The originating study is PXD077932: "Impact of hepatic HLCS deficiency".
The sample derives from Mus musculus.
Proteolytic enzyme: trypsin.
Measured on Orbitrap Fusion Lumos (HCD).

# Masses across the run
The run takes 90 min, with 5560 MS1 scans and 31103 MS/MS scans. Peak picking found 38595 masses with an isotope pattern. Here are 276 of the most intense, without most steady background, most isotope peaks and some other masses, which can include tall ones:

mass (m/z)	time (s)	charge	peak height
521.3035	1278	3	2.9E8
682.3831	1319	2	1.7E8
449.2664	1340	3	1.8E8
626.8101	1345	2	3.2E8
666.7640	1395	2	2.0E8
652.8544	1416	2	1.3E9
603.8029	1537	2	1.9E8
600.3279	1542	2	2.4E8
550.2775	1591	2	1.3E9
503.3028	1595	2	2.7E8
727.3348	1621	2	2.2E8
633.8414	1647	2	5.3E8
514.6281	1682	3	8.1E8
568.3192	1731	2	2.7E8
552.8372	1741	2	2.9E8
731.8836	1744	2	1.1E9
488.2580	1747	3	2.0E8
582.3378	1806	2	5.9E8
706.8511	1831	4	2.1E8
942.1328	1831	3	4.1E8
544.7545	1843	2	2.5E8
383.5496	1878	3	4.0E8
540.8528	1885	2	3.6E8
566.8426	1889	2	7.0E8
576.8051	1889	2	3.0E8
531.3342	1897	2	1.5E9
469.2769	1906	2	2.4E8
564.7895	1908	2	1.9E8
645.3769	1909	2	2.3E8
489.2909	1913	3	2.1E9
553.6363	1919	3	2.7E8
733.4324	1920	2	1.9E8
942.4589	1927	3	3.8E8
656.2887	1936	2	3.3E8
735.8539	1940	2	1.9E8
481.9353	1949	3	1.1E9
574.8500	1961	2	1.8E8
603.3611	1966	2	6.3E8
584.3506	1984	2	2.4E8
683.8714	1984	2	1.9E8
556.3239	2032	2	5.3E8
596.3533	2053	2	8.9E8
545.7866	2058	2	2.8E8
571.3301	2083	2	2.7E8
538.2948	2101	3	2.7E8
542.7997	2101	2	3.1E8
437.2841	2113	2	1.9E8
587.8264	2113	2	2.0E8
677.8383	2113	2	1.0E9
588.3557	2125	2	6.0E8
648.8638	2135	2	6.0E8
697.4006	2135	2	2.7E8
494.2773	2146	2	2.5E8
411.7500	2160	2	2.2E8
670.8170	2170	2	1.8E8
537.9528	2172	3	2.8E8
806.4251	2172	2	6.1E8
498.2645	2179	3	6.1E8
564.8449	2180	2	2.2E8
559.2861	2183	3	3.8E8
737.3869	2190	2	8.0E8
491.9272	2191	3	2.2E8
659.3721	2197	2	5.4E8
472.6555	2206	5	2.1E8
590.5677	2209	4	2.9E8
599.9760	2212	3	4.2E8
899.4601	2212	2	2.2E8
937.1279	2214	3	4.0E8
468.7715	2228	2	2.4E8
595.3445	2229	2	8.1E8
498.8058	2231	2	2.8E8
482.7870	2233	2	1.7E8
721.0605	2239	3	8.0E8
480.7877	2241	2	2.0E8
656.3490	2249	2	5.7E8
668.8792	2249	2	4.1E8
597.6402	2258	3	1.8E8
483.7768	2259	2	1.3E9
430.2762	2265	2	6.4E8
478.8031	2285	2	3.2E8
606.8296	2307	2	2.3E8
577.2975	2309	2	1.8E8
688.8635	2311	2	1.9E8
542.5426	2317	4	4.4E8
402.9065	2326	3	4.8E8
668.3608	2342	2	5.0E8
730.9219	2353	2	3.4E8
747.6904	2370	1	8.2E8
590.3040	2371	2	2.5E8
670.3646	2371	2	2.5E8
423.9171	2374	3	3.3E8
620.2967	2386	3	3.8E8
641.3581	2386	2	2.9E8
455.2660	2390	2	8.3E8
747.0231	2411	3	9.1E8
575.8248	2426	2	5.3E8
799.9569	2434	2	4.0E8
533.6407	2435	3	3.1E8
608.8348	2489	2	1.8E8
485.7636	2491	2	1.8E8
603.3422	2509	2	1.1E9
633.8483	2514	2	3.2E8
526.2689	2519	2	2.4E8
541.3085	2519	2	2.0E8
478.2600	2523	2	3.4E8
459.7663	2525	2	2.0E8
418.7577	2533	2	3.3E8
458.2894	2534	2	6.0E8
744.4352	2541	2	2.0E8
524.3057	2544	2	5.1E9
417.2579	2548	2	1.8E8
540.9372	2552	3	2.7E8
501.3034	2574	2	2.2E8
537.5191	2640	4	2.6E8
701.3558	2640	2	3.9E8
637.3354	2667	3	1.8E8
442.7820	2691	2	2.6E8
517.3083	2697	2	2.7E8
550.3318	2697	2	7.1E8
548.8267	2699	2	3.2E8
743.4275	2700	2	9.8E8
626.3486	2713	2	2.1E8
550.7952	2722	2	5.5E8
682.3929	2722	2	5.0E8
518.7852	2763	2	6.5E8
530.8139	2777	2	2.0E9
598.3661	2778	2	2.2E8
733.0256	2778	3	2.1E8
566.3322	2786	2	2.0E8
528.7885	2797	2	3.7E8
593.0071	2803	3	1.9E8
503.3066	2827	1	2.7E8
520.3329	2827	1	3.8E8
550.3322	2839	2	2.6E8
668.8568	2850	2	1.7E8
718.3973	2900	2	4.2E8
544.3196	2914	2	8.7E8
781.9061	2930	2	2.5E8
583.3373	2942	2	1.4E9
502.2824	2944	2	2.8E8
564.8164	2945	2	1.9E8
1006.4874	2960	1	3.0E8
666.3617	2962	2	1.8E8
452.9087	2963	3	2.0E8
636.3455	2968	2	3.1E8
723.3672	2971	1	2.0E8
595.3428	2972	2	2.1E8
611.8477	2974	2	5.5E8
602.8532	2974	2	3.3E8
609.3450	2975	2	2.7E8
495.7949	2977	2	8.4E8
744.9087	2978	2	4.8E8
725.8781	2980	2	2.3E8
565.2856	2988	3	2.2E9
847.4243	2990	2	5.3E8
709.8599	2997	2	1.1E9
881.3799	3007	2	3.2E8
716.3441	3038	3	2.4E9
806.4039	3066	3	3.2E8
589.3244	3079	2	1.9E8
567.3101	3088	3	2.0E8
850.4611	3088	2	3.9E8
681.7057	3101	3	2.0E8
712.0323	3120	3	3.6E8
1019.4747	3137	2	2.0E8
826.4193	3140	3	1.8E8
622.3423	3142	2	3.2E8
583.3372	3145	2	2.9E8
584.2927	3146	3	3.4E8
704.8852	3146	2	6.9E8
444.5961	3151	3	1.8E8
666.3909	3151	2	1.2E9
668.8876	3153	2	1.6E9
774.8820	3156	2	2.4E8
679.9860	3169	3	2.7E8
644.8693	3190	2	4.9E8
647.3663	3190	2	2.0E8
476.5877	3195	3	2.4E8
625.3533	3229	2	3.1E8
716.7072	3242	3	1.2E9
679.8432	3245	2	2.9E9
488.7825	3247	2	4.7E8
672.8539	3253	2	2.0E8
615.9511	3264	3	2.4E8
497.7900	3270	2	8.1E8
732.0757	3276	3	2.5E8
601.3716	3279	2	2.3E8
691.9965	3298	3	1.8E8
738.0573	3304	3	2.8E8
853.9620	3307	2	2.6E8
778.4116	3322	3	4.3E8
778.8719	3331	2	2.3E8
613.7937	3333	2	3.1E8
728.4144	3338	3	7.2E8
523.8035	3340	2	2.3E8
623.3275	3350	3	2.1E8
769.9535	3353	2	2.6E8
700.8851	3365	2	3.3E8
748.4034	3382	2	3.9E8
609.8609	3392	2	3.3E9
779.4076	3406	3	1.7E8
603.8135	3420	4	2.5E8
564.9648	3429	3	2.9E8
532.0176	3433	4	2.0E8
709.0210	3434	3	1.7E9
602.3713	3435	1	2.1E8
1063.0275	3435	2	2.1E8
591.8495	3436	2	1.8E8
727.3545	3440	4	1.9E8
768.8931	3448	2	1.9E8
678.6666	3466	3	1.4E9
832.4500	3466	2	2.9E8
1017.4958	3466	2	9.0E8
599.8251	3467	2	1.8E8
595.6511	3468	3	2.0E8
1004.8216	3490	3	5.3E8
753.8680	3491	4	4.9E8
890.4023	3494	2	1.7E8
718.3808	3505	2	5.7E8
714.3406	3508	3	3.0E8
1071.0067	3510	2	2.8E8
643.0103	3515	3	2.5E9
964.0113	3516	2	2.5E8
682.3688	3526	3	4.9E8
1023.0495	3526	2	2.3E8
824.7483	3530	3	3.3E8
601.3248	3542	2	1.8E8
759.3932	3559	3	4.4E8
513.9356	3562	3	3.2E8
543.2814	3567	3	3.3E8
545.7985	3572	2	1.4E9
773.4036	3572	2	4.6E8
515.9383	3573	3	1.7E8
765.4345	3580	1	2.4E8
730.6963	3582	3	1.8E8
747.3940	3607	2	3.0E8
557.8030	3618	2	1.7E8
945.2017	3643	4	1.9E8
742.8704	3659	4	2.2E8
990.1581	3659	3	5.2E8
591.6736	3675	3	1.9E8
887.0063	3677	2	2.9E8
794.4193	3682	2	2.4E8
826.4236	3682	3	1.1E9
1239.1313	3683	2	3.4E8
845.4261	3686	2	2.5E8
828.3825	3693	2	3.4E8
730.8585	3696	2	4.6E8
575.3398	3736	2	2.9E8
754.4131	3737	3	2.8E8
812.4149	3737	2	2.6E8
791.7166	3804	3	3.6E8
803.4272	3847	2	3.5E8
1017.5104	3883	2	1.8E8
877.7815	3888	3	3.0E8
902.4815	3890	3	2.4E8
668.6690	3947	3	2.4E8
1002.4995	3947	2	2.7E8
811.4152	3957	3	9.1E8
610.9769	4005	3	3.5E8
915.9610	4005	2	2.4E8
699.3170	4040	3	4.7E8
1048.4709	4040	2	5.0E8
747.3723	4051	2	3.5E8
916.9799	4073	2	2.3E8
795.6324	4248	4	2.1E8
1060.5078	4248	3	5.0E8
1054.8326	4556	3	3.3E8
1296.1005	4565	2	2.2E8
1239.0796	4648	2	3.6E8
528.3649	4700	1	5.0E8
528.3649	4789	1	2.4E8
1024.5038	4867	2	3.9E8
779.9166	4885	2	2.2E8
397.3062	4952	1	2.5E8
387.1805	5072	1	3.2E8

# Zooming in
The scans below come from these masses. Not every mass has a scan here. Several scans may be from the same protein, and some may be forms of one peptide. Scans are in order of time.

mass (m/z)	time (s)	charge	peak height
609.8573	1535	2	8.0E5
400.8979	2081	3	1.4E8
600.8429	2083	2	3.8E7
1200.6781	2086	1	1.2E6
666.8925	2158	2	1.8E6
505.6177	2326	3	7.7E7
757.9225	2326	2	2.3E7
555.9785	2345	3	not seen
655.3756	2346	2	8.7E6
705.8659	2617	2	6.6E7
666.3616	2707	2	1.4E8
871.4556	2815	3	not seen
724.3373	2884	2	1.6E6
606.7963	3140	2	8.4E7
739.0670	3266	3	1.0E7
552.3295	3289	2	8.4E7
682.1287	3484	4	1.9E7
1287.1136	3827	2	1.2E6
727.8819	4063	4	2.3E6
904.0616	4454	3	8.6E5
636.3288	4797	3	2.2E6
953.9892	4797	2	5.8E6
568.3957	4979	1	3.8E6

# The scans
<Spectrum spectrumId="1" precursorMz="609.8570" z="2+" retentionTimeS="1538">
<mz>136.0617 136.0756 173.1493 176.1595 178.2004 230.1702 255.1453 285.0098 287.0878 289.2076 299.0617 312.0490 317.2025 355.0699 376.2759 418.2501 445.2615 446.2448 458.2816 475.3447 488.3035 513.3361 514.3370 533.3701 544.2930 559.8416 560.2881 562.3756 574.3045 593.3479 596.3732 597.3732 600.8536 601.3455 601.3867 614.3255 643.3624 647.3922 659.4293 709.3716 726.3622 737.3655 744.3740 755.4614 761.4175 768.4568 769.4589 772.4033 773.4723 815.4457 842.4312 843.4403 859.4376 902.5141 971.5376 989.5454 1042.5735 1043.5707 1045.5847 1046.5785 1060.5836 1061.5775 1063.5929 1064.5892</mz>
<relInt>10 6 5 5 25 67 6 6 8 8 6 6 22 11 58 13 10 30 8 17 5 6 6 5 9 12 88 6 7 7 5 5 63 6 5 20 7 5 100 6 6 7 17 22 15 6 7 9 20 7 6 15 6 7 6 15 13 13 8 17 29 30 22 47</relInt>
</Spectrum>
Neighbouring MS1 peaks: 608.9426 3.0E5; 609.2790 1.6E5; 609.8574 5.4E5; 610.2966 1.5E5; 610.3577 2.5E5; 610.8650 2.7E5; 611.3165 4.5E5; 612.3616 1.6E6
Candidates, best first:
1. [TMT6plex]-SQDPSVK[TMT6plex] 99%
Fragment ions: 659.4293 (y4), 560.2881 (b3), 230.1702 (tag ion), 600.8536 (precursor-H2O++), 376.2759 (y1), 317.2025 (b1), 744.3740 (b5), 475.3447 (y2), 843.4403 (b6), 445.2615 (b2), 289.2076 (a1), 815.4457 (a6), 902.5141 (y6), 601.3455 (precursor-NH3++), 562.3756 (y3), 726.3622 (b5-H2O)
Likely co-fragmented peptide: [TMT6plex]-EQGVESPGAQPASSPR [z=3] - 544.2930 (b3), 614.3255 (y6), 643.3624 (b4), 772.4033 (b5), 859.4376 (b6)

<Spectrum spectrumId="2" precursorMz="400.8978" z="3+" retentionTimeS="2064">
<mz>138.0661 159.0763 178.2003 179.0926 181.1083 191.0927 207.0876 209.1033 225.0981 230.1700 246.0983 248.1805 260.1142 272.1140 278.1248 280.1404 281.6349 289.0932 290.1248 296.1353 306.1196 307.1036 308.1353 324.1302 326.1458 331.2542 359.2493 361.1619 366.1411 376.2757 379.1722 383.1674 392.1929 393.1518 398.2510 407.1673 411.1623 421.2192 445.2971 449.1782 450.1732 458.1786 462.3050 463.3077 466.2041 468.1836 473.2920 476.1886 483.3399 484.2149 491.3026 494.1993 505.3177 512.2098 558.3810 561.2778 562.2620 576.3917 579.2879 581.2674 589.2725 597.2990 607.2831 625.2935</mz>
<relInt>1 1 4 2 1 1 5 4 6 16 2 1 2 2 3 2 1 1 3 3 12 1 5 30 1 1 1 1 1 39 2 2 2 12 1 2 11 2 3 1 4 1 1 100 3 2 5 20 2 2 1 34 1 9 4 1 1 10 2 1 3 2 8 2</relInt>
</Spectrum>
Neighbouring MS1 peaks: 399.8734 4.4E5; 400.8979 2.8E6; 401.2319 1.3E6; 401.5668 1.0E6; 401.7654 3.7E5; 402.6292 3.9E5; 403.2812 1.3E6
Candidates, best first:
1. DAHSTLLSK[TMT6plex] 99%
Fragment ions: 463.3077 (y2), 376.2757 (y1), 494.1993 (b5-H2O), 324.1302 (b3), 230.1700 (tag ion), 393.1518 (b4-H2O), 306.1196 (b3-H2O), 411.1623 (b4), 576.3917 (y3), 512.2098 (b5), 607.2831 (b6-H2O), 225.0981 (internal HS), 207.0876 (internal HS-H2O), 308.1353 (internal HST-H2O), 209.1033 (internal AH), 558.3810 (y3-H2O), 445.2971 (y2-H2O), 296.1353 (a3), 625.2935 (b6), 597.2990 (a6), 383.1674 (a4), 484.2149 (a5), 326.1458 (internal HST), 159.0763 (a2), 359.2493 (y1-NH3), 181.1083 (internal AH-CO)

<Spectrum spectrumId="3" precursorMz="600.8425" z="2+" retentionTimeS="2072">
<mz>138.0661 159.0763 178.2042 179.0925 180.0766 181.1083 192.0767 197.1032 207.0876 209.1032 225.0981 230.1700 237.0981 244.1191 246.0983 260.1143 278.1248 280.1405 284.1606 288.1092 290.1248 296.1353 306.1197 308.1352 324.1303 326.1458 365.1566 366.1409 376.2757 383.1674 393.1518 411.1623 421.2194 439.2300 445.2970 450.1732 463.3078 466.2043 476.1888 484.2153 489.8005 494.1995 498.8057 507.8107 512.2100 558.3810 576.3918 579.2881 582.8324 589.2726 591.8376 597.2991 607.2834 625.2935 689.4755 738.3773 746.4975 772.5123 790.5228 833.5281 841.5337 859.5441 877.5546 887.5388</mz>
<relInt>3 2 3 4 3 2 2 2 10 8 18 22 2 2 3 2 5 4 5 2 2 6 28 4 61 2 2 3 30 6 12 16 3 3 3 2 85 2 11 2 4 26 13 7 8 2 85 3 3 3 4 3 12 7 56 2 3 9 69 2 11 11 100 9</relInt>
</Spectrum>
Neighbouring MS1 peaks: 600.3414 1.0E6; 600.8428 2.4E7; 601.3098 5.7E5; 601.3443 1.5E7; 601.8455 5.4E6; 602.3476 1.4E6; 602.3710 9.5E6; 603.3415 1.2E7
Same neutral mass as scan 2, at another charge and at about the same time. Recurring here: scan 2's b3, b4, b5, b6, y1, y2 and y3.
Candidates, best first:
1. DAHSTLLSK[TMT6plex] 99%
Fragment ions: 877.5546 (y6), 463.3078 (y2), 576.3918 (y3), 790.5228 (y5), 324.1303 (b3), 689.4755 (y4), 376.2757 (y1), 306.1197 (b3-H2O), 494.1995 (b5-H2O), 230.1700 (tag ion), 225.0981 (internal HS), 411.1623 (b4), 498.8057 (y7-H2O++), 393.1518 (b4-H2O), 607.2834 (b6-H2O), 859.5441 (y6-H2O), 207.0876 (internal HS-H2O), 772.5123 (y5-H2O), 512.2100 (b5), 209.1032 (internal AH), 625.2935 (b6), 507.8107 (y7++), 296.1353 (a3), 383.1674 (a4), 308.1352 (internal HST-H2O), 591.8376 (precursor-H2O++), 597.2991 (a6), 439.2300 (internal HSTL), 445.2970 (y2-H2O), 558.3810 (y3-H2O), 197.1032 (internal HS-CO), 159.0763 (a2), 326.1458 (internal HST), 738.3773 (b7), 484.2153 (a5), 181.1083 (internal AH-CO)

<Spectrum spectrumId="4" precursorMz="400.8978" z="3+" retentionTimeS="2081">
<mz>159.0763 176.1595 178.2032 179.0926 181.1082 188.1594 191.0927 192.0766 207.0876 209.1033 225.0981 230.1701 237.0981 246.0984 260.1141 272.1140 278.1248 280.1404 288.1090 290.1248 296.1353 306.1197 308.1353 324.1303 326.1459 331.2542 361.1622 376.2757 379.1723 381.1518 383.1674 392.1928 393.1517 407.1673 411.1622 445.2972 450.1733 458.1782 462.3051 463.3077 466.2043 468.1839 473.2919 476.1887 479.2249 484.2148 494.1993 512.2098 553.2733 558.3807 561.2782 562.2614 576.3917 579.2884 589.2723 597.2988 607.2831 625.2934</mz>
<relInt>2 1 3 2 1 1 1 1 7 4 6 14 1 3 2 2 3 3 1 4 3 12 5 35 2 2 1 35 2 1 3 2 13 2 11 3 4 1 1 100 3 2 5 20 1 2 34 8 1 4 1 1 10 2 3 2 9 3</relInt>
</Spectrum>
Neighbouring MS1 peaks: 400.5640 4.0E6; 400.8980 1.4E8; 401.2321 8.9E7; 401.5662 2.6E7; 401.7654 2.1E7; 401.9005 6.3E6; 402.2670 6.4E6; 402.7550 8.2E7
Same precursor as scan 2 and at about the same time. Shared peaks include that scan's b3, b4, b5, b6, y1, y2 and y3.
Candidates, best first:
1. DAHSTLLSK[TMT6plex] 99%
Fragment ions: 463.3077 (y2), 324.1303 (b3), 376.2757 (y1), 494.1993 (b5-H2O), 230.1701 (tag ion), 393.1517 (b4-H2O), 306.1197 (b3-H2O), 411.1622 (b4), 576.3917 (y3), 607.2831 (b6-H2O), 512.2098 (b5), 207.0876 (internal HS-H2O), 225.0981 (internal HS), 308.1353 (internal HST-H2O), 209.1033 (internal AH), 558.3807 (y3-H2O), 445.2972 (y2-H2O), 383.1674 (a4), 296.1353 (a3), 625.2934 (b6), 484.2148 (a5), 597.2988 (a6), 326.1459 (internal HST), 159.0763 (a2), 181.1082 (internal AH-CO)

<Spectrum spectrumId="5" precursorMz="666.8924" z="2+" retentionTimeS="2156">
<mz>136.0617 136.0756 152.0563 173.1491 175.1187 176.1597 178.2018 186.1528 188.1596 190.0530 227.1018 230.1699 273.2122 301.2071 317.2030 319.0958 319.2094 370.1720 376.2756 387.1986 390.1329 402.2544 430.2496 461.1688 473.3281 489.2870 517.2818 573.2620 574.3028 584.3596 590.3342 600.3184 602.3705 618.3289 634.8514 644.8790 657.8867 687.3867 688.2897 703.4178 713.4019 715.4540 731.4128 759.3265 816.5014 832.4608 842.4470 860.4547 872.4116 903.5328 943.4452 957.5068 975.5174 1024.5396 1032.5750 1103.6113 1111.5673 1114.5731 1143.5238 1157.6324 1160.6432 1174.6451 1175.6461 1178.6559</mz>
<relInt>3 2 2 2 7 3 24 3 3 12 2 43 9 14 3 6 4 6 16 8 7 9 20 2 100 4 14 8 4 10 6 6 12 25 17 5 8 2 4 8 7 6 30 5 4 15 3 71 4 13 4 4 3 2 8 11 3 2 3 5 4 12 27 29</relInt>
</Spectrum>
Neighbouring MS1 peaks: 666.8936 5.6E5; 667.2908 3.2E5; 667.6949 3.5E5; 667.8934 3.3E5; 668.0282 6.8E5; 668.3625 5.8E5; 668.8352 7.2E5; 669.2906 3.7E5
Candidates, best first:
1. [TMT6plex]-AESTLEPK[TMT6plex] 99%
Fragment ions: 473.3281 (y2), 860.4547 (b6), 230.1699 (tag ion), 731.4128 (b5), 618.3289 (b4), 430.2496 (b2), 376.2756 (y1), 832.4608 (a6), 517.2818 (b3), 301.2071 (b1), 903.5328 (y6), 602.3705 (y3), 584.3596 (y3-H2O), 402.2544 (a2), 273.2122 (a1), 1032.5750 (y7), 657.8867 (precursor-H2O++), 703.4178 (a5), 713.4019 (b5-H2O), 600.3184 (b4-H2O), 590.3342 (a4), 715.4540 (y4), 816.5014 (y5), 489.2870 (a3), 957.5068 (b7), 842.4470 (b6-H2O), 227.1018 (internal EP)

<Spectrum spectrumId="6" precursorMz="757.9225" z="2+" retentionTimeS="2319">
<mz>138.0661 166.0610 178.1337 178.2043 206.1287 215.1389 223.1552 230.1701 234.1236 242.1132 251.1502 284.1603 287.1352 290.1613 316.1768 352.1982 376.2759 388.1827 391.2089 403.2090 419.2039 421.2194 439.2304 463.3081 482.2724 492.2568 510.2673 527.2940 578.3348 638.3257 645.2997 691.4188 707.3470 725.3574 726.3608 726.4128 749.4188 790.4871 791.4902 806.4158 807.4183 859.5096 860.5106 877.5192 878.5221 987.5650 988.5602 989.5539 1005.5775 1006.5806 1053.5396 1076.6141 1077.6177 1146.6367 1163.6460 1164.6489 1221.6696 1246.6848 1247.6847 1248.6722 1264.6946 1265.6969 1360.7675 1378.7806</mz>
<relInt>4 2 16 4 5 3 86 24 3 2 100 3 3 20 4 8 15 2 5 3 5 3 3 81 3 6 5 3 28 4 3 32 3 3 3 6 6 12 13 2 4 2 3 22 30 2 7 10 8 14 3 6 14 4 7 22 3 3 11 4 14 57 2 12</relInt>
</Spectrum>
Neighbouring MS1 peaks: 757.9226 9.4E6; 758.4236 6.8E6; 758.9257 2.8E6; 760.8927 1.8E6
Candidates, best first:
1. HLTSAQSVLDSK[TMT6plex] 99%
Fragment ions: 251.1502 (b2), 223.1552 (a2), 463.3081 (y2), 691.4188 (y4), 578.3348 (y3), 230.1701 (tag ion), 877.5192 (y6), 376.2759 (y1), 1264.6946 (y10), 790.4871 (y5), 352.1982 (b3), 1005.5775 (y7), 988.5602 (y7-NH3), 1163.6460 (y9), 492.2568 (b5-H2O), 1076.6141 (y8), 510.2673 (b5), 638.3257 (b6), 421.2194 (b4-H2O), 482.2724 (a5), 707.3470 (b7-H2O), 215.1389 (internal LT), 287.1352 (internal SAQ), 725.3574 (b7), 439.2304 (b4), 1246.6848 (y10-H2O), 388.1827 (internal TSAQ), 987.5650 (y7-H2O), 806.4158 (b8-H2O), 859.5096 (y6-H2O)

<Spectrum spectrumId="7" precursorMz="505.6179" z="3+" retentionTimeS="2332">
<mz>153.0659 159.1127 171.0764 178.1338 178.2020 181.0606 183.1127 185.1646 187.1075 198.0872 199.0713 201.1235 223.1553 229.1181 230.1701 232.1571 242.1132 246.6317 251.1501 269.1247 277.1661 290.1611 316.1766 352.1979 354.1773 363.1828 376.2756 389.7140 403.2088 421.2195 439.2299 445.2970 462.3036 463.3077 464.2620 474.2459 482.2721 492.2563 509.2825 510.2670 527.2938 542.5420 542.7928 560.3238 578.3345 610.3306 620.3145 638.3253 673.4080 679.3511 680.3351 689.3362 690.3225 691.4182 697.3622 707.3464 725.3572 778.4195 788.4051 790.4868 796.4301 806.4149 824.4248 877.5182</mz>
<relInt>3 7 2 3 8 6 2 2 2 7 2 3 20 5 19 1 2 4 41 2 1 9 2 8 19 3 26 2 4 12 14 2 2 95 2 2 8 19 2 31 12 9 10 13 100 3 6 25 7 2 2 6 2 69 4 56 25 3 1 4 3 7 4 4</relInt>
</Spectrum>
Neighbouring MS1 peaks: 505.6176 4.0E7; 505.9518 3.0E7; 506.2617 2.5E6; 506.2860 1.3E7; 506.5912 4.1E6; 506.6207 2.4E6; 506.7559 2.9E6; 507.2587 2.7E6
Same neutral mass as scan 6, at another charge and at about the same time. The peaks in common include that scan's b6, b7, y1, y2, y3, y4, y5 and y6.
Candidates, best first:
1. HLTSAQSVLDSK[TMT6plex] 99%
Fragment ions: 578.3345 (y3), 463.3077 (y2), 691.4182 (y4), 707.3464 (b7-H2O), 251.1501 (b2), 510.2670 (b5), 376.2756 (y1), 725.3572 (b7), 638.3253 (b6), 223.1553 (a2), 354.1773 (b7-H2O++), 230.1701 (tag ion), 492.2563 (b5-H2O), 439.2299 (b4), 560.3238 (y3-H2O), 421.2195 (b4-H2O), 352.1979 (b3), 482.2721 (a5), 806.4149 (b8-H2O), 673.4080 (y4-H2O), 159.1127 (internal SV-CO), 620.3145 (b6-H2O), 229.1181 (internal LD), 824.4248 (b8), 697.3622 (a7), 790.4868 (y5), 877.5182 (y6), 246.6317 (b5-H2O++), 201.1235 (internal LD-CO), 796.4301 (a8), 610.3306 (a6), 363.1828 (b7++), 187.1075 (internal SV), 445.2970 (y2-H2O), 232.1571 (y2++)

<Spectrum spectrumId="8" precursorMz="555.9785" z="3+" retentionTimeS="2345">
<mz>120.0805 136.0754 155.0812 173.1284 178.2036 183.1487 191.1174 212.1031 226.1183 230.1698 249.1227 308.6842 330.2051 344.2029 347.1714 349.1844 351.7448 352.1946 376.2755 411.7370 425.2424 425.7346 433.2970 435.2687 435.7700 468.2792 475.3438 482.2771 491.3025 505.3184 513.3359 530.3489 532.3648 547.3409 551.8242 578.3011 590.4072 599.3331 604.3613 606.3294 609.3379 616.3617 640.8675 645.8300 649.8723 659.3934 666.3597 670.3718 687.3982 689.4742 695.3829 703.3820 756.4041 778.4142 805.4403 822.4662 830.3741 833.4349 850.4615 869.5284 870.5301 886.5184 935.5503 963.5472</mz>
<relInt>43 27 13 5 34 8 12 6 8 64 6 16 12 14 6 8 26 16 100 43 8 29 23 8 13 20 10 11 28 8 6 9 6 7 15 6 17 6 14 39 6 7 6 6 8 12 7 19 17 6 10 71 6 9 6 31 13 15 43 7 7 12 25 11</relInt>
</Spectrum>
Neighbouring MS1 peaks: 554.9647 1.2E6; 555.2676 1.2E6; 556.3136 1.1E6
Candidates, best first:
1. [TMT6plex]-RTEAYLPDDK[TMT6plex] 99%
Fragment ions: 376.2755 (y1), 703.3820 (y4), 230.1698 (tag ion), 850.4615 (b5), 606.3294 (y3), 822.4662 (a5), 425.7346 (b5++), 491.3025 (y2), 136.0754 (imm Y), 935.5503 (a6), 670.3718 (b4-NH3), 687.3982 (b4), 352.1946 (y4++), 308.6842 (b3++), 833.4349 (b5-NH3), 344.2029 (b4++), 482.2771 (b6++), 963.5472 (b6), 616.3617 (b3), 599.3331 (b3-NH3), 645.8300 (b9++)

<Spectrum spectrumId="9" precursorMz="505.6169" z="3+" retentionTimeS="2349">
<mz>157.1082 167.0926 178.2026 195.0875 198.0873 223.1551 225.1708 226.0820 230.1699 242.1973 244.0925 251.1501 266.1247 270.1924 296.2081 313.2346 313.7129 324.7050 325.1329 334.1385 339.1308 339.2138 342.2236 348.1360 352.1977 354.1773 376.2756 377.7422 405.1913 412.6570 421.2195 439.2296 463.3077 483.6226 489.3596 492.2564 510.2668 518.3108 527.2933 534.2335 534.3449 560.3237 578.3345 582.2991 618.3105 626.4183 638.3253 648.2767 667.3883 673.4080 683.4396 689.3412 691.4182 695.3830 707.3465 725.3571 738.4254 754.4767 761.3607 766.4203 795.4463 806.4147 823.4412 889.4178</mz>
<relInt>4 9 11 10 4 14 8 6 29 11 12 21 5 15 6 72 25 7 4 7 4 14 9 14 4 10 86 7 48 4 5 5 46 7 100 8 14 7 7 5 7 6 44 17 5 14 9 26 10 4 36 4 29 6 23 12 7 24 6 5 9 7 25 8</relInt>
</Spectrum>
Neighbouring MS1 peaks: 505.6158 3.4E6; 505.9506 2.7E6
Same neutral mass as scan 6, at another charge and at about the same time. The peaks in common include scan 6's b4, b5, b6, b7, y1, y2, y3 and y4.
Candidates, best first:
1. HLTSAQSVLDSK[TMT6plex] 99%
Fragment ions: 376.2756 (y1), 463.3077 (y2), 578.3345 (y3), 230.1699 (tag ion), 691.4182 (y4), 707.3465 (b7-H2O), 251.1501 (b2), 510.2668 (b5), 223.1551 (a2), 725.3571 (b7), 354.1773 (b7-H2O++), 638.3253 (b6), 492.2564 (b5-H2O), 806.4147 (b8-H2O), 560.3237 (y3-H2O), 421.2195 (b4-H2O), 439.2296 (b4), 352.1977 (b3), 673.4080 (y4-H2O)

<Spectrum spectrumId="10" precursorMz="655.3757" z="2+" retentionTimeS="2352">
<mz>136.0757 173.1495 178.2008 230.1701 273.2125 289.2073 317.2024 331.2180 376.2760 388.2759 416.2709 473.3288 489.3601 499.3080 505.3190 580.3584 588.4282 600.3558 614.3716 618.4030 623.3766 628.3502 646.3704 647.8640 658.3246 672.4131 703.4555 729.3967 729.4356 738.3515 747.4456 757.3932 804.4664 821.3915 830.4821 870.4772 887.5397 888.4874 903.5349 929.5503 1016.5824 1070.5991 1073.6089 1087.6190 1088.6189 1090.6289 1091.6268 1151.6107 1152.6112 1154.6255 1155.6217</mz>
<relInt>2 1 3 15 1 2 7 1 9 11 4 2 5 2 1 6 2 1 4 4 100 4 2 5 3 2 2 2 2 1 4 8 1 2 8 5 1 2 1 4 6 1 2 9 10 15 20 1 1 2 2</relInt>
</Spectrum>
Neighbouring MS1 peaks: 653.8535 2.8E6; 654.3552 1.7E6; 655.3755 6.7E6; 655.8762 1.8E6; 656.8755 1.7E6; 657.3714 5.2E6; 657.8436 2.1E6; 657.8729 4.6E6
Candidates, best first:
1. [TMT6plex]-SVM[Oxidation]EELK[TMT6plex] 99%
Fragment ions: 623.3766 (precursor-CH4SO++), 230.1701 (tag ion), 388.2759 (a2), 376.2760 (y1), 830.4821 (y5-CH4SO), 757.3932 (b5-CH4SO), 317.2024 (b1), 489.3601 (y2), 870.4772 (b6-CH4SO), 618.4030 (y3), 929.5503 (y6-CH4SO), 628.3502 (b4-CH4SO), 416.2709 (b2), 747.4456 (y4), 499.3080 (b3-CH4SO), 289.2073 (a1), 729.4356 (y4-H2O), 646.3704 (precursor-H2O++), 821.3915 (b5)

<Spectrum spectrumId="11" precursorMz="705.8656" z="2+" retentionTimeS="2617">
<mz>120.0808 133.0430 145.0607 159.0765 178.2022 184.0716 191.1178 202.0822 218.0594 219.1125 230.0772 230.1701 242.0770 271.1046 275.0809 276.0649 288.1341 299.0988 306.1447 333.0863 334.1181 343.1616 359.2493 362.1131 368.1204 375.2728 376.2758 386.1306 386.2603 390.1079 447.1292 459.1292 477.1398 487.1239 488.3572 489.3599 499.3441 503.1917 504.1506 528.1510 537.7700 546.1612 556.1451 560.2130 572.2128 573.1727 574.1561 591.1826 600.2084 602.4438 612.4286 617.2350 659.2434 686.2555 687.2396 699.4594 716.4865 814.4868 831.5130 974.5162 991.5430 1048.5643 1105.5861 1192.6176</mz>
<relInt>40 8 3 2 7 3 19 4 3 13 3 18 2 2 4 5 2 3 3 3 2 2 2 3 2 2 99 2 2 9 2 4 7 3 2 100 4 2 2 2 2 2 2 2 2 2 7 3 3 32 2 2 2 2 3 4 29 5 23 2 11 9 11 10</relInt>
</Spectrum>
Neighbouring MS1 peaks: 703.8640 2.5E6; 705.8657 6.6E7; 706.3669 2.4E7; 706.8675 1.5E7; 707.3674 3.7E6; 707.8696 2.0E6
Candidates, best first:
1. FASGGC[Carbamidomethyl]DNLIK[TMT6plex] 99%
Fragment ions: 489.3599 (y2), 376.2758 (y1), 120.0808 (imm F), 602.4438 (y3), 716.4865 (y4), 831.5130 (y5), 191.1178 (a2), 230.1701 (tag ion), 219.1125 (b2), 1105.5861 (y8), 991.5430 (y6), 1192.6176 (y9), 390.1079 (internal C[Carbamidomethyl]DN), 1048.5643 (y7), 133.0430 (imm C(cam)), 814.4868 (y5-NH3), 276.0649 (internal C[Carbamidomethyl]D), 275.0809 (internal GGC[Carbamidomethyl]), 699.4594 (y4-NH3), 202.0822 (internal SGG), 362.1131 (internal SGGC[Carbamidomethyl]), 218.0594 (internal GC[Carbamidomethyl]), 333.0863 (internal GC[Carbamidomethyl]D), 145.0607 (internal SG), 230.0772 (internal DN), 184.0716 (internal SGG-H2O), 306.1447 (b3), 974.5162 (y6-NH3), 359.2493 (y1-NH3), 503.1917 (internal C[Carbamidomethyl]DNL), 159.0765 (internal AS), 447.1292 (internal GC[Carbamidomethyl]DN), 343.1616 (internal DNL), 288.1341 (b3-H2O)

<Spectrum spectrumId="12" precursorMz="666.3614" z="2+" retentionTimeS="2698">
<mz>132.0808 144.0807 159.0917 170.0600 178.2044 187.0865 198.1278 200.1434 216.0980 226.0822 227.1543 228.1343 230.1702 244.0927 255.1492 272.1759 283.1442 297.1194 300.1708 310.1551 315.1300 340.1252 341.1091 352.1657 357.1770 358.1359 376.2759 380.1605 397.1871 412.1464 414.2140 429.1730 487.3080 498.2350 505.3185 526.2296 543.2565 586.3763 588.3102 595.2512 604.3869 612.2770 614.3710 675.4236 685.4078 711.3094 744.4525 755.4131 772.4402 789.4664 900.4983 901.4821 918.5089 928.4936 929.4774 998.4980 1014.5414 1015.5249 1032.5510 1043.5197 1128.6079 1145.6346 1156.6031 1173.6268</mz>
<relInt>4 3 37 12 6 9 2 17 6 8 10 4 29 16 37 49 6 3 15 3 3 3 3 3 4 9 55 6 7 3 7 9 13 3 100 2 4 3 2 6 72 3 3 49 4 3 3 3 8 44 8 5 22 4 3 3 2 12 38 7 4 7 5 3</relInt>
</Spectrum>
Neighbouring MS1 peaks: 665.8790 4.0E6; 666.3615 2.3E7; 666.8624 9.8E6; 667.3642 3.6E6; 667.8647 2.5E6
Candidates, best first:
1. WLNENAVEK[TMT6plex] 99%
Fragment ions: 505.3185 (y2), 604.3869 (y3), 376.2759 (y1), 272.1759 (a2), 675.4236 (y4), 789.4664 (y5), 1032.5510 (y7), 159.0917 (imm W), 230.1702 (tag ion), 918.5089 (y6), 244.0927 (internal NE), 300.1708 (b2), 487.3080 (y2-H2O), 1015.5249 (y7-NH3), 429.1730 (internal NENA), 358.1359 (internal NEN), 772.4402 (y5-NH3), 900.4983 (y6-H2O), 226.0822 (internal NE-H2O), 1145.6346 (y8), 414.2140 (b3), 397.1871 (b3-NH3), 216.0980 (internal NE-CO), 901.4821 (y6-NH3), 543.2565 (b4), 228.1343 (internal LN), 1128.6079 (y8-NH3), 357.1770 (internal LNE), 586.3763 (y3-H2O), 711.3094 (b6-NH3), 340.1252 (internal NEN-H2O), 315.1300 (internal ENA), 297.1194 (internal ENA-H2O), 1014.5414 (y7-H2O), 526.2296 (b4-NH3)

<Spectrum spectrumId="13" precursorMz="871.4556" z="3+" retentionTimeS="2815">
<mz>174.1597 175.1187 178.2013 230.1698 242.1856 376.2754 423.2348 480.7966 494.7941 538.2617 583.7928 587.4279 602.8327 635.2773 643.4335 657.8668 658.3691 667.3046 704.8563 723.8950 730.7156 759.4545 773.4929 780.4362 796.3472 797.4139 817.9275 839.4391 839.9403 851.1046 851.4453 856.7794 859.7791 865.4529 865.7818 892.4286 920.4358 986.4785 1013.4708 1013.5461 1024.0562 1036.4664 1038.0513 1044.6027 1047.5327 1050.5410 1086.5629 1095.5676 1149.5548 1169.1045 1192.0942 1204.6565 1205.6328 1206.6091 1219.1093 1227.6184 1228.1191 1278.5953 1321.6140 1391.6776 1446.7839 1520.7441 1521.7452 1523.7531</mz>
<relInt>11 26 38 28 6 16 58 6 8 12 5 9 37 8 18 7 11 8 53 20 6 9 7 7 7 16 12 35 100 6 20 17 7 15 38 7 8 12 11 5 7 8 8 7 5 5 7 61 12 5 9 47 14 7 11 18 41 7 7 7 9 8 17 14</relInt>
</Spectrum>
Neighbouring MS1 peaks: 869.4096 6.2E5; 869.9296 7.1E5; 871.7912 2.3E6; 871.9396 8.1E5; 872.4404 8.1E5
Candidates, best first:
1. [TMT6plex]-K[TMT6plex]GESQTDIEITREEDFTR 99%
Fragment ions: 1095.5676 (b15++), 423.2348 (y3), 704.8563 (y11++), 1204.6565 (b7), 865.7818 (precursor-NH3+++), 602.8327 (b7++), 230.1698 (tag ion), 175.1187 (y1), 723.8950 (b9++), 865.4529 (precursor-H2O+++), 538.2617 (y4), 1149.5548 (y9-NH3), 1013.4708 (y17++), 587.4279 (b1), 1446.7839 (b9), 1038.0513 (b14++), 494.7941 (b5++), 920.4358 (y15++), 667.3046 (y5), 1036.4664 (y8-NH3), 1278.5953 (y10-NH3), 780.4362 (b10++), 1391.6776 (y11-NH3), 773.4929 (b3), 1086.5629 (b15-H2O++), 796.3472 (y6), 583.7928 (y9++), 1169.1045 (b16++)

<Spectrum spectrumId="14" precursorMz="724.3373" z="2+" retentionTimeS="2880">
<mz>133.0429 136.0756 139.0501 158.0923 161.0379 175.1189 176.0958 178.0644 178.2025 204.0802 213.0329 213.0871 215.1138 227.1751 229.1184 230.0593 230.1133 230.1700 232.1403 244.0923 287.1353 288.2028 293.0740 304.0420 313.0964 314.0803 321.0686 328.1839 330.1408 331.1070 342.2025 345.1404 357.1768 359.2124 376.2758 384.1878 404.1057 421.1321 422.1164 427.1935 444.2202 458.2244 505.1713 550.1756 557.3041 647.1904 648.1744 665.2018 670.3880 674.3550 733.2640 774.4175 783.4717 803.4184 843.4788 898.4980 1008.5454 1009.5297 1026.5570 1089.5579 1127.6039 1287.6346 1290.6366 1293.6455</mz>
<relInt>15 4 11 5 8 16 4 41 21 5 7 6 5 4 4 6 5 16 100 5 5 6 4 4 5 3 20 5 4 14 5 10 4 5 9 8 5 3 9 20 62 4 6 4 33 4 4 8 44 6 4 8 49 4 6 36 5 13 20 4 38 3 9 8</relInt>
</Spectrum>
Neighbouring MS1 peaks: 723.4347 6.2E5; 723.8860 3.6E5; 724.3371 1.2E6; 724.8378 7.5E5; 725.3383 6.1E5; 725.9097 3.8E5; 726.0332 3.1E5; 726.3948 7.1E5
Candidates, best first:
1. C[Carbamidomethyl]C[Carbamidomethyl]TQDILLPDGR 99%
Fragment ions: 232.1403 (y2), 444.2202 (y4), 783.4717 (y7), 670.3880 (y6), 1127.6039 (y10), 898.4980 (y8), 557.3041 (y5), 321.0686 (b2), 1026.5570 (y9), 427.1935 (y4-NH3), 175.1189 (y1), 133.0429 (a1), 1009.5297 (y9-NH3), 345.1404 (internal TQD), 422.1164 (b3), 665.2018 (b5), 505.1713 (internal C[Carbamidomethyl]TQD), 213.0871 (internal PD), 215.1138 (y2-NH3), 158.0923 (y1-NH3), 244.0923 (internal QD), 342.2025 (internal DIL), 404.1057 (b3-H2O), 230.1133 (internal TQ), 1008.5454 (y9-H2O), 293.0740 (a2), 229.1184 (internal DI), 647.1904 (b5-H2O), 330.1408 (y3-NH3), 550.1756 (b4), 227.1751 (internal IL), 357.1768 (internal QDI), 648.1744 (b5-NH3), 458.2244 (internal TQDI), 1287.6346 (y11)

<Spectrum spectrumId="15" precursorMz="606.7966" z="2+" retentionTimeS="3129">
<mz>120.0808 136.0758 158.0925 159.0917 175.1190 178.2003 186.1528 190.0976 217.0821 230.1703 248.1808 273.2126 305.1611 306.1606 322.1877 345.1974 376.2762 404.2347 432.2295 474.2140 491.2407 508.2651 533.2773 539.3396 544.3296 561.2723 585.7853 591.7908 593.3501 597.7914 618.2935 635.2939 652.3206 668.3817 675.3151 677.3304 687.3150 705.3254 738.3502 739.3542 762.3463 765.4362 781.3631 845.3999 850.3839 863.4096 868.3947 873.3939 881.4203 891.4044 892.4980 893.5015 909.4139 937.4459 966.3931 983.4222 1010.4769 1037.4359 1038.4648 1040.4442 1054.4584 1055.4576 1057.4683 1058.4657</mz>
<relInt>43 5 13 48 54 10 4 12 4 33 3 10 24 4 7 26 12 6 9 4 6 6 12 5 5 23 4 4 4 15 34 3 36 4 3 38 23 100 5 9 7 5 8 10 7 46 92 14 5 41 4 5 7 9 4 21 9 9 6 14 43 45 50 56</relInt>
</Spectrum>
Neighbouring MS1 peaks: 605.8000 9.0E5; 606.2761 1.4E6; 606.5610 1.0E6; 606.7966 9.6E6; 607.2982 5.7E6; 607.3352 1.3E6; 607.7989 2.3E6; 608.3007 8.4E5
Candidates, best first:
1. [TMT6plex]-DSEGSWFR 99%
Fragment ions: 705.3254 (b5), 868.3947 (y7), 175.1190 (y1), 159.0917 (imm W), 863.4096 (a6), 120.0808 (imm F), 891.4044 (b6), 677.3304 (a5), 652.3206 (y5), 618.2935 (b4), 230.1703 (tag ion), 345.1974 (b1), 305.1611 (y2-NH3), 687.3150 (b5-H2O), 561.2723 (b3), 597.7914 (precursor-H2O++), 873.3939 (b6-H2O), 158.0925 (y1-NH3), 533.2773 (a3), 432.2295 (b2), 1010.4769 (a7), 781.3631 (y6), 850.3839 (y7-H2O), 322.1877 (y2), 508.2651 (y3), 404.2347 (a2), 1038.4648 (b7), 491.2407 (y3-NH3), 217.0821 (internal SE), 635.2939 (y5-NH3)

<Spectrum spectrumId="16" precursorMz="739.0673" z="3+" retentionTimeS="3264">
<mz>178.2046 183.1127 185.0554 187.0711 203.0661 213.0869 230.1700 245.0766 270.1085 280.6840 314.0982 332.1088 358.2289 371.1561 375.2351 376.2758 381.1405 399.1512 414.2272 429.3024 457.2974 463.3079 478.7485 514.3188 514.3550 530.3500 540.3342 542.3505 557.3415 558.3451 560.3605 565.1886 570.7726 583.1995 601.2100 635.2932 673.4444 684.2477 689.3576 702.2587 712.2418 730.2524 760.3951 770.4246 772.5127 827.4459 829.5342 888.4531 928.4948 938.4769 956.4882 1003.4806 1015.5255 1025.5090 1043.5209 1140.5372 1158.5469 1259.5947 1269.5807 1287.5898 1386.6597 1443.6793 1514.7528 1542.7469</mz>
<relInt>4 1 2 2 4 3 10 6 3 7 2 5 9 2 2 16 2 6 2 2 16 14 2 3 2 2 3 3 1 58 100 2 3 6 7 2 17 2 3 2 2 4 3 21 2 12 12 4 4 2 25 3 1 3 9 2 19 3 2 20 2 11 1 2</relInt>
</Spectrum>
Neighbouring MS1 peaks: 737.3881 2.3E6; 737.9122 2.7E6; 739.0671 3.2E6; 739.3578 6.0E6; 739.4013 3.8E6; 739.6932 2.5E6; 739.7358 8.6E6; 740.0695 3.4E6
Candidates, best first:
1. [TMT6plex]-QVTPDGESDEVGVIPSK[TMT6plex] 99%
Fragment ions: 560.3605 (y3), 558.3451 (b3), 956.4882 (b7), 770.4246 (b5), 1287.5898 (b10), 1158.5469 (b9), 673.4444 (y4), 376.2758 (y1), 457.2974 (b2), 463.3079 (y2), 827.4459 (b6), 829.5342 (y6), 1443.6793 (b12), 230.1700 (tag ion), 1043.5209 (b8), 358.2289 (b1), 280.6840 (y3++), 601.2100 (internal PDGESD), 399.1512 (internal PDGE), 245.0766 (internal DE), 332.1088 (internal ESD), 203.0661 (internal SD), 928.4948 (a7), 1025.5090 (b8-H2O), 1259.5947 (a10), 540.3342 (b3-H2O), 542.3505 (y3-H2O), 270.1085 (internal PDG), 213.0869 (internal PD), 187.0711 (internal GE), 314.0982 (internal ESD-H2O), 1386.6597 (b11), 1140.5372 (b9-H2O), 530.3500 (a3), 772.5127 (y5), 1269.5807 (b10-H2O), 371.1561 (internal TPDG), 429.3024 (a2), 185.0554 (internal SD-H2O), 938.4769 (b7-H2O), 1542.7469 (b13), 1514.7528 (a13), 1015.5255 (a8)

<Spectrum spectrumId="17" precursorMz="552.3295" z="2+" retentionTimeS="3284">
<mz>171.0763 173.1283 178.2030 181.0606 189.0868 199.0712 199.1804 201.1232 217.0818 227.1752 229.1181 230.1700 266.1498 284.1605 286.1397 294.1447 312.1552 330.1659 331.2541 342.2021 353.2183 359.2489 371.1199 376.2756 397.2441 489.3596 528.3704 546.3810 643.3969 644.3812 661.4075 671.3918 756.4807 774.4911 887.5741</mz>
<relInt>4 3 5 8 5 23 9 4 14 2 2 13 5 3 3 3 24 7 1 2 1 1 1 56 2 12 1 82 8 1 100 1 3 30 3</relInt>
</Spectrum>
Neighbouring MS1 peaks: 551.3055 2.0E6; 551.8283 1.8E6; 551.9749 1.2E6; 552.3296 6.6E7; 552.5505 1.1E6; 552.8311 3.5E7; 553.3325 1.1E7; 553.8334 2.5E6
Candidates, best first:
1. ESLIDGIK[TMT6plex] 80%
2. ESILDGLK[TMT6plex] 20%
Fragment ions (first sequence): 661.4075 (y4), 546.3810 (y3), 376.2756 (y1), 774.4911 (y5), 312.1552 (b3-H2O), 199.0712 (b2-H2O), 217.0818 (b2), 230.1700 (tag ion), 489.3596 (y2), 199.1804 (internal LI-CO), 643.3969 (y4-H2O), 330.1659 (b3), 189.0868 (a2), 201.1232 (internal SL), 756.4807 (y5-H2O), 286.1397 (internal IDG), 173.1283 (internal SL-CO), 887.5741 (y6), 229.1181 (internal ID), 227.1752 (internal LI), 342.2021 (internal LID), 528.3704 (y3-H2O), 359.2489 (y1-NH3), 644.3812 (y4-NH3)

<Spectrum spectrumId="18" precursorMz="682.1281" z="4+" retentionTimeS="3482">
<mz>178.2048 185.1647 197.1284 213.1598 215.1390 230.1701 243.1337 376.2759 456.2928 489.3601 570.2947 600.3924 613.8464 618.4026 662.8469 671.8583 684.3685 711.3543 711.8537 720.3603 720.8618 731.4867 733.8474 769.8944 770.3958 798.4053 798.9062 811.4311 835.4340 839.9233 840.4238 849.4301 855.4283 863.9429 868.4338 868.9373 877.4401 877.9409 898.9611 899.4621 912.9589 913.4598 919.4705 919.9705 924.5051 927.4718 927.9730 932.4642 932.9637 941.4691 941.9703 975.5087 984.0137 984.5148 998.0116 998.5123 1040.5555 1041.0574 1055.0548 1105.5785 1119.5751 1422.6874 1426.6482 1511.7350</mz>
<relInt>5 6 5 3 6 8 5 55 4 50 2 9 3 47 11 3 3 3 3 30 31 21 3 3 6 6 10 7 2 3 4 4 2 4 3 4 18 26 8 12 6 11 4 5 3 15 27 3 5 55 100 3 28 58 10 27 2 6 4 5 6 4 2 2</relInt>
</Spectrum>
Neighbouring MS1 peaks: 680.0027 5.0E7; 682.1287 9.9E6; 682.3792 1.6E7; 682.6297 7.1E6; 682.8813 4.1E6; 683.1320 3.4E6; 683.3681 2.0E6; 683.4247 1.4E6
Candidates, best first:
1. IVSRPEELREDDVGTGAGLLEIK[TMT6plex] 99%
Fragment ions: 941.9703 (b18++ 13C), 376.2759 (y1), 941.4691 (b18++), 489.3601 (y2), 618.4026 (y3), 720.8618 (b12++ 13C), 720.3603 (b12++), 877.9409 (b16++ 13C), 731.4867 (y4), 877.4401 (b16++), 662.8469 (b11++), 913.4598 (b17++ 13C), 998.0116 (b19++), 798.9062 (b14++ 13C), 600.3924 (y3-H2O), 230.1701 (tag ion), 811.4311 (b7), 912.9589 (b17++), 798.4053 (b14++), 215.1390 (internal EL-CO), 185.1647 (a2), 243.1337 (internal EL), 932.9637 (b18-NH3++), 456.2928 (b4), 840.4238 (b15-NH3++), 1422.6874 (b12-NH3), 868.9373 (b16-H2O++ 13C), 839.9233 (b15-H2O++), 213.1598 (b2), 769.8944 (b13++), 711.8537 (b12-NH3++), 932.4642 (b18-H2O++), 868.4338 (b16-H2O++), 711.3543 (b12-H2O++)

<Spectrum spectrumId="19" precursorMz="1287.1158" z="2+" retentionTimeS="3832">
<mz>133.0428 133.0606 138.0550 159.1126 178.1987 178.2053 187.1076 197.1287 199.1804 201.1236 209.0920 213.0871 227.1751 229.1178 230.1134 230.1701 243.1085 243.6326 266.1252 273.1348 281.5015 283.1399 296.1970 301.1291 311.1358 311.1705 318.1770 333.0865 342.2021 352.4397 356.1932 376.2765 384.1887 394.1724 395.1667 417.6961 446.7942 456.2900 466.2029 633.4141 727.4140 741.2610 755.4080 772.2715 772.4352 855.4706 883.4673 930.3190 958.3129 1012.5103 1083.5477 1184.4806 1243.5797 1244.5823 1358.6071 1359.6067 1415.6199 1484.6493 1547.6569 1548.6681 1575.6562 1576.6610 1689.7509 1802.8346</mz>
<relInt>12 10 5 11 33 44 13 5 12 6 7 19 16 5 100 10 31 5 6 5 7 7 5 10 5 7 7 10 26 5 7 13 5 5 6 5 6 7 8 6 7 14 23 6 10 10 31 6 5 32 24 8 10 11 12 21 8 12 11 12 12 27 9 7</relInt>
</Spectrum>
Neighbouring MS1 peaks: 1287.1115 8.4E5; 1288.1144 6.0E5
Candidates, best first: no reliable match

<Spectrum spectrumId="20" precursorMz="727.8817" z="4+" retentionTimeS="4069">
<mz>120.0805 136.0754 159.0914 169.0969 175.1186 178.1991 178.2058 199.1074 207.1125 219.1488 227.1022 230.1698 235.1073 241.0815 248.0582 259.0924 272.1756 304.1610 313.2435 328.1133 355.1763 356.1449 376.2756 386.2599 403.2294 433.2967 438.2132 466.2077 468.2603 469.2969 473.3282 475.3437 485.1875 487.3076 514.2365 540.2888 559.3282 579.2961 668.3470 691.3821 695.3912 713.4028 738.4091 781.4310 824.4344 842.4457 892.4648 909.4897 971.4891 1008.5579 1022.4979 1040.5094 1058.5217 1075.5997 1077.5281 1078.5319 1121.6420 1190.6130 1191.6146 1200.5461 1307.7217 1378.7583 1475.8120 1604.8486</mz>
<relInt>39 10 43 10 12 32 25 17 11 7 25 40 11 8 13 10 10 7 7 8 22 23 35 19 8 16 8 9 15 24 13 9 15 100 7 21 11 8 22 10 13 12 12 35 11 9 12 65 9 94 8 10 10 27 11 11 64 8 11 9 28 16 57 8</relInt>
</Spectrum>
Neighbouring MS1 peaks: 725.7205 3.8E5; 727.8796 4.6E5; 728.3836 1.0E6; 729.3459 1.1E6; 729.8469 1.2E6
Candidates, best first:
1. EK[TMT6plex]PEEESFVEPAWLVQLQHVER 99%
Fragment ions: 487.3076 (b2), 1008.5579 (y8), 909.4897 (y7), 1121.6420 (y9), 1475.8120 (y12), 159.0914 (imm W), 230.1698 (tag ion), 120.0805 (imm F), 781.4310 (y6), 1307.7217 (y10), 227.1022 (internal PE), 469.2969 (b2-H2O), 356.1449 (internal PEE), 668.3470 (y5), 355.1763 (internal PAW), 540.2888 (y4), 199.1074 (internal PE-CO), 1378.7583 (y11), 485.1875 (internal PEEE), 468.2603 (internal PAWL), 695.3912 (b4-H2O), 175.1186 (y1), 713.4028 (b4), 892.4648 (y7-NH3), 738.4091 (y12++), 235.1073 (internal SF), 824.4344 (b5-H2O), 207.1125 (internal SF-CO), 1040.5094 (b7-H2O), 169.0969 (internal PA), 259.0924 (internal EE), 1058.5217 (b7), 842.4457 (b5), 971.4891 (b6), 403.2294 (y3), 1604.8486 (y13), 241.0815 (internal EE-H2O), 304.1610 (y2)

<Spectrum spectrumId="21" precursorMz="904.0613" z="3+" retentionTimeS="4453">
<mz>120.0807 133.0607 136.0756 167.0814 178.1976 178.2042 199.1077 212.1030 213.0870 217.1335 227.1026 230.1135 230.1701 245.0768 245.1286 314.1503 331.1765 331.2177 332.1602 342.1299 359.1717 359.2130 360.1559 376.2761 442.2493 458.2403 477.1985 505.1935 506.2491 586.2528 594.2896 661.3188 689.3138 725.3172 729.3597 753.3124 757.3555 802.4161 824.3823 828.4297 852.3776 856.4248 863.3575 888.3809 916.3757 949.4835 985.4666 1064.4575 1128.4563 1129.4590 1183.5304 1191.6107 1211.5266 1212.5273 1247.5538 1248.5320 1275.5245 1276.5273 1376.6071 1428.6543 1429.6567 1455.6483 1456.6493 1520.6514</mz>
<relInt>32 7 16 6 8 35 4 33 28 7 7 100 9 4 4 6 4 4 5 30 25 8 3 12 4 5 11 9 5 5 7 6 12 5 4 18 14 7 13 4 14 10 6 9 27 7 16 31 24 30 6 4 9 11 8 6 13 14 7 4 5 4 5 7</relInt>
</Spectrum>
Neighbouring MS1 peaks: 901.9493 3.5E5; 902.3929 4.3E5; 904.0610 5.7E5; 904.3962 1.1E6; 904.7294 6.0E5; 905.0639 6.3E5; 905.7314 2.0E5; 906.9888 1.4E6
Candidates, best first:
1. [TMT6plex]-EM[Oxidation]SC[Carbamidomethyl]YPDFPFPEDYPNFVPN 90%
Fragment ions: 230.1135 (y2), 212.1030 (y2-H2O), 120.0807 (imm F), 1064.4575 (b7-CH4SO), 1129.4590 (b7 13C), 342.1299 (internal PED), 213.0870 (y2-NH3), 916.3757 (b5), 359.1717 (internal PNF), 1128.4563 (b7), 753.3124 (b4), 136.0756 (imm Y), 852.3776 (b5-CH4SO), 1276.5273 (b8 13C), 1275.5245 (b8), 689.3138 (b4-CH4SO), 1212.5273 (b8-CH4SO 13C), 888.3809 (a5), 230.1701 (tag ion), 1211.5266 (b8-CH4SO), 505.1935 (internal PEDY), 359.2130 (b1), 133.0607 (y1), 725.3172 (a4), 458.2403 (y4-H2O), 506.2491 (b2), 586.2528 (internal PFPED), 1456.6493 (b10-CH4SO 13C), 331.2177 (a1), 1455.6483 (b10-CH4SO), 442.2493 (b2-CH4SO), 360.1559 (internal PDF)

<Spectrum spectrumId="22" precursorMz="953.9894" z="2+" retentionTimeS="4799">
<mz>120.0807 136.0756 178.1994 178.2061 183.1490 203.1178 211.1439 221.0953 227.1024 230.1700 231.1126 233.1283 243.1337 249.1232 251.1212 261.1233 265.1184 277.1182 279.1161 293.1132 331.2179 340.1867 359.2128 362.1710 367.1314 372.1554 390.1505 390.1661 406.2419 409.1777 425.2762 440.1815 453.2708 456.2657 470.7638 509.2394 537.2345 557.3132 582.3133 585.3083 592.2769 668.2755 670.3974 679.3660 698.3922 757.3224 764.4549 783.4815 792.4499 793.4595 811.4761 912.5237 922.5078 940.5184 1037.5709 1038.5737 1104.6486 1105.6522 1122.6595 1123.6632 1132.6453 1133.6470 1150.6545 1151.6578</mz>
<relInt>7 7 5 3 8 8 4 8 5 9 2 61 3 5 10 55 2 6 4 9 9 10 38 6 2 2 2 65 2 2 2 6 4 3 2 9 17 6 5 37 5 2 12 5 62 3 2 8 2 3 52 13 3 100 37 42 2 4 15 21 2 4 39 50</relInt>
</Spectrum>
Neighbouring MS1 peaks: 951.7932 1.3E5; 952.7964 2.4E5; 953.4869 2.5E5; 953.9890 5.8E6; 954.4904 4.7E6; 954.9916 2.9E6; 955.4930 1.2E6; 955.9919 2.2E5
Candidates, best first:
1. [TMT6plex]-EPELLEPIPYEFMA 99%
Fragment ions: 940.5184 (b6), 390.1661 (internal PYE), 698.3922 (b4), 233.1283 (internal PY-CO), 261.1233 (internal PY), 811.4761 (b5), 1151.6578 (b8 13C), 1038.5737 (b7 13C), 1150.6545 (b8), 359.2128 (b1), 1037.5709 (b7), 585.3083 (b3), 537.2345 (internal PYEF), 1122.6595 (a8), 912.5237 (a6), 670.3974 (a4), 251.1212 (internal FM-CO), 340.1867 (internal PEL), 293.1132 (internal YE), 331.2179 (a1), 230.1700 (tag ion), 183.1490 (internal PI-CO), 783.4815 (a5), 221.0953 (y2), 120.0807 (imm F), 136.0756 (imm Y), 557.3132 (a3), 277.1182 (internal EF), 440.1815 (internal YEF), 227.1024 (internal PE), 249.1232 (internal EF-CO), 582.3133 (internal PELLE), 679.3660 (internal PELLEP), 279.1161 (internal FM), 453.2708 (internal PELL), 211.1439 (internal PI), 922.5078 (b6-H2O), 757.3224 (y6), 793.4595 (b5-H2O), 456.2657 (b2), 243.1337 (internal EL), 1132.6453 (b8-H2O), 668.2755 (internal PYEFM), 265.1184 (internal YE-CO), 372.1554 (internal PYE-H2O)

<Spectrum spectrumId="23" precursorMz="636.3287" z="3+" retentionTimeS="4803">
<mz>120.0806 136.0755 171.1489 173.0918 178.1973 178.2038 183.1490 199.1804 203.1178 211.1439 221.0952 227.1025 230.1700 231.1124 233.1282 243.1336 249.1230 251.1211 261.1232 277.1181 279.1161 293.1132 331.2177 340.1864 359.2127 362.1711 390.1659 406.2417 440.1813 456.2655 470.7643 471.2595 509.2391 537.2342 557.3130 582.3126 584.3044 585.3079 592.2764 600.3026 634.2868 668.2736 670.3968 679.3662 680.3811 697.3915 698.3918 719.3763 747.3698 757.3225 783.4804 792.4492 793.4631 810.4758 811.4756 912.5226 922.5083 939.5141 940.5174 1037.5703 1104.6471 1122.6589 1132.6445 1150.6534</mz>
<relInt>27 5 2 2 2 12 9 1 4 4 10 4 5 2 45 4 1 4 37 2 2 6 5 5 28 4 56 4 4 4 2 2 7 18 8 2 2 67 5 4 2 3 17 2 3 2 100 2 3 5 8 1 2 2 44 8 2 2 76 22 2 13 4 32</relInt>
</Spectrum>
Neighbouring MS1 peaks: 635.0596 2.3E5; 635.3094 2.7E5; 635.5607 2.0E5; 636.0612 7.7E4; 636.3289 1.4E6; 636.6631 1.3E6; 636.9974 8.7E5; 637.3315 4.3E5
The same neutral mass as scan 22, at another charge and at about the same time. Shared peaks include that scan's b3, b4, b5, b6, b7, b8, y2 and y6.
Candidates, best first:
1. [TMT6plex]-EPELLEPIPYEFMA 99%
Fragment ions: 698.3918 (b4), 940.5174 (b6), 585.3079 (b3), 390.1659 (internal PYE), 233.1282 (internal PY-CO), 811.4756 (b5), 261.1232 (internal PY), 1150.6534 (b8), 359.2127 (b1), 120.0806 (imm F), 1037.5703 (b7), 537.2342 (internal PYEF), 670.3968 (a4), 1122.6589 (a8), 221.0952 (y2), 183.1490 (internal PI-CO), 557.3130 (a3), 783.4804 (a5), 912.5226 (a6), 293.1132 (internal YE), 230.1700 (tag ion), 331.2177 (a1), 136.0755 (imm Y), 340.1864 (internal PEL), 757.3225 (y6), 251.1211 (internal FM-CO), 227.1025 (internal PE), 456.2655 (b2), 600.3026 (internal PIPYE), 1132.6445 (b8-H2O), 440.1813 (internal YEF), 211.1439 (internal PI), 243.1336 (internal EL), 680.3811 (b4-H2O), 747.3698 (internal PIPYEF), 668.2736 (internal PYEFM), 277.1181 (internal EF), 793.4631 (b5-H2O), 679.3662 (internal PELLEP), 582.3126 (internal PELLE), 279.1161 (internal FM), 922.5083 (b6-H2O), 471.2595 (internal PIPY), 249.1230 (internal EF-CO)

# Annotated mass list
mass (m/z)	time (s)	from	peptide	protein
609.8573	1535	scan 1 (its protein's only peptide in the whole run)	[TMT6plex]-SQDPSVK[TMT6plex]	Tp53bp2 (rests on one peptide)
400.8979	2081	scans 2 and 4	DAHSTLLSK[TMT6plex]	Nipsnap1
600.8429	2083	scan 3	DAHSTLLSK[TMT6plex]	Nipsnap1
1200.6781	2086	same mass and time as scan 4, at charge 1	DAHSTLLSK[TMT6plex]	Nipsnap1
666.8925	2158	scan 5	[TMT6plex]-AESTLEPK[TMT6plex]	Sec16a
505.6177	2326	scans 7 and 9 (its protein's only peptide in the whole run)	HLTSAQSVLDSK[TMT6plex]	Ebp (rests on one peptide)
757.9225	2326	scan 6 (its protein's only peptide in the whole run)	HLTSAQSVLDSK[TMT6plex]	Ebp (rests on one peptide)
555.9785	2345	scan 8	[TMT6plex]-RTEAYLPDDK[TMT6plex]	Sec16a
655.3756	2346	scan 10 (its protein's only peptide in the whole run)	[TMT6plex]-SVM[Oxidation]EELK[TMT6plex]	Magohb (or a close relative) (rests on one peptide)
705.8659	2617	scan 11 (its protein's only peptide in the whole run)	FASGGC[Carbamidomethyl]DNLIK[TMT6plex]	Sec13 (rests on one peptide)
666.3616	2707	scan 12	WLNENAVEK[TMT6plex]	Ahcy
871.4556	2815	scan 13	[TMT6plex]-K[TMT6plex]GESQTDIEITREEDFTR	Cct3
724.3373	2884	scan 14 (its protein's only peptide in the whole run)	C[Carbamidomethyl]C[Carbamidomethyl]TQDILLPDGR	Cyp4f14 (rests on one peptide)
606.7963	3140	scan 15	[TMT6plex]-DSEGSWFR	Nipsnap1
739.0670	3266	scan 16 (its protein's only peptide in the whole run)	[TMT6plex]-QVTPDGESDEVGVIPSK[TMT6plex]	Dlg1 (rests on one peptide)
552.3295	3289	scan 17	ESLIDGIK[TMT6plex] (I or L uncertain)	Ahcy (or a close relative)
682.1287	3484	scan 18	IVSRPEELREDDVGTGAGLLEIK[TMT6plex]	Cct3
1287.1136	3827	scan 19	unknown	-
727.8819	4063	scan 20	EK[TMT6plex]PEEESFVEPAWLVQLQHVER	Sec16a
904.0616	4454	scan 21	[TMT6plex]-EM[Oxidation]SC[Carbamidomethyl]YPDFPFPEDYPNFVPN	Fmo1
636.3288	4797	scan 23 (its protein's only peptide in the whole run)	[TMT6plex]-EPELLEPIPYEFMA	Rpl21 (rests on one peptide)
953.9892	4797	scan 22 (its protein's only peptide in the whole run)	[TMT6plex]-EPELLEPIPYEFMA	Rpl21 (rests on one peptide)
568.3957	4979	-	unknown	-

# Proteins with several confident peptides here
- Scans 2, 3, 4 and 15: 2 peptides of Protein NipSnap homolog 1 (Nipsnap1, O55125). These scans cover residues 38-45 and 57-65 of its 284 residues.
- Scans 5, 8 and 20: 3 peptides of Protein transport protein Sec16A (Sec16a, E9QAT4). These scans cover residues 1879-1900, 2138-2147 and 2277-2284 of its 2357 residues.
- Scans 12 and 17: 2 peptides of Adenosylhomocysteinase (Ahcy, P50247). These scans cover residues 197-204 and 310-318 of its 432 residues. 1 of the peptides could also come from a close relative.
- Scans 13 and 18: 2 peptides of T-complex protein 1 subunit gamma (Cct3, P80318). These scans cover residues 249-266 and 331-353 of its 545 residues.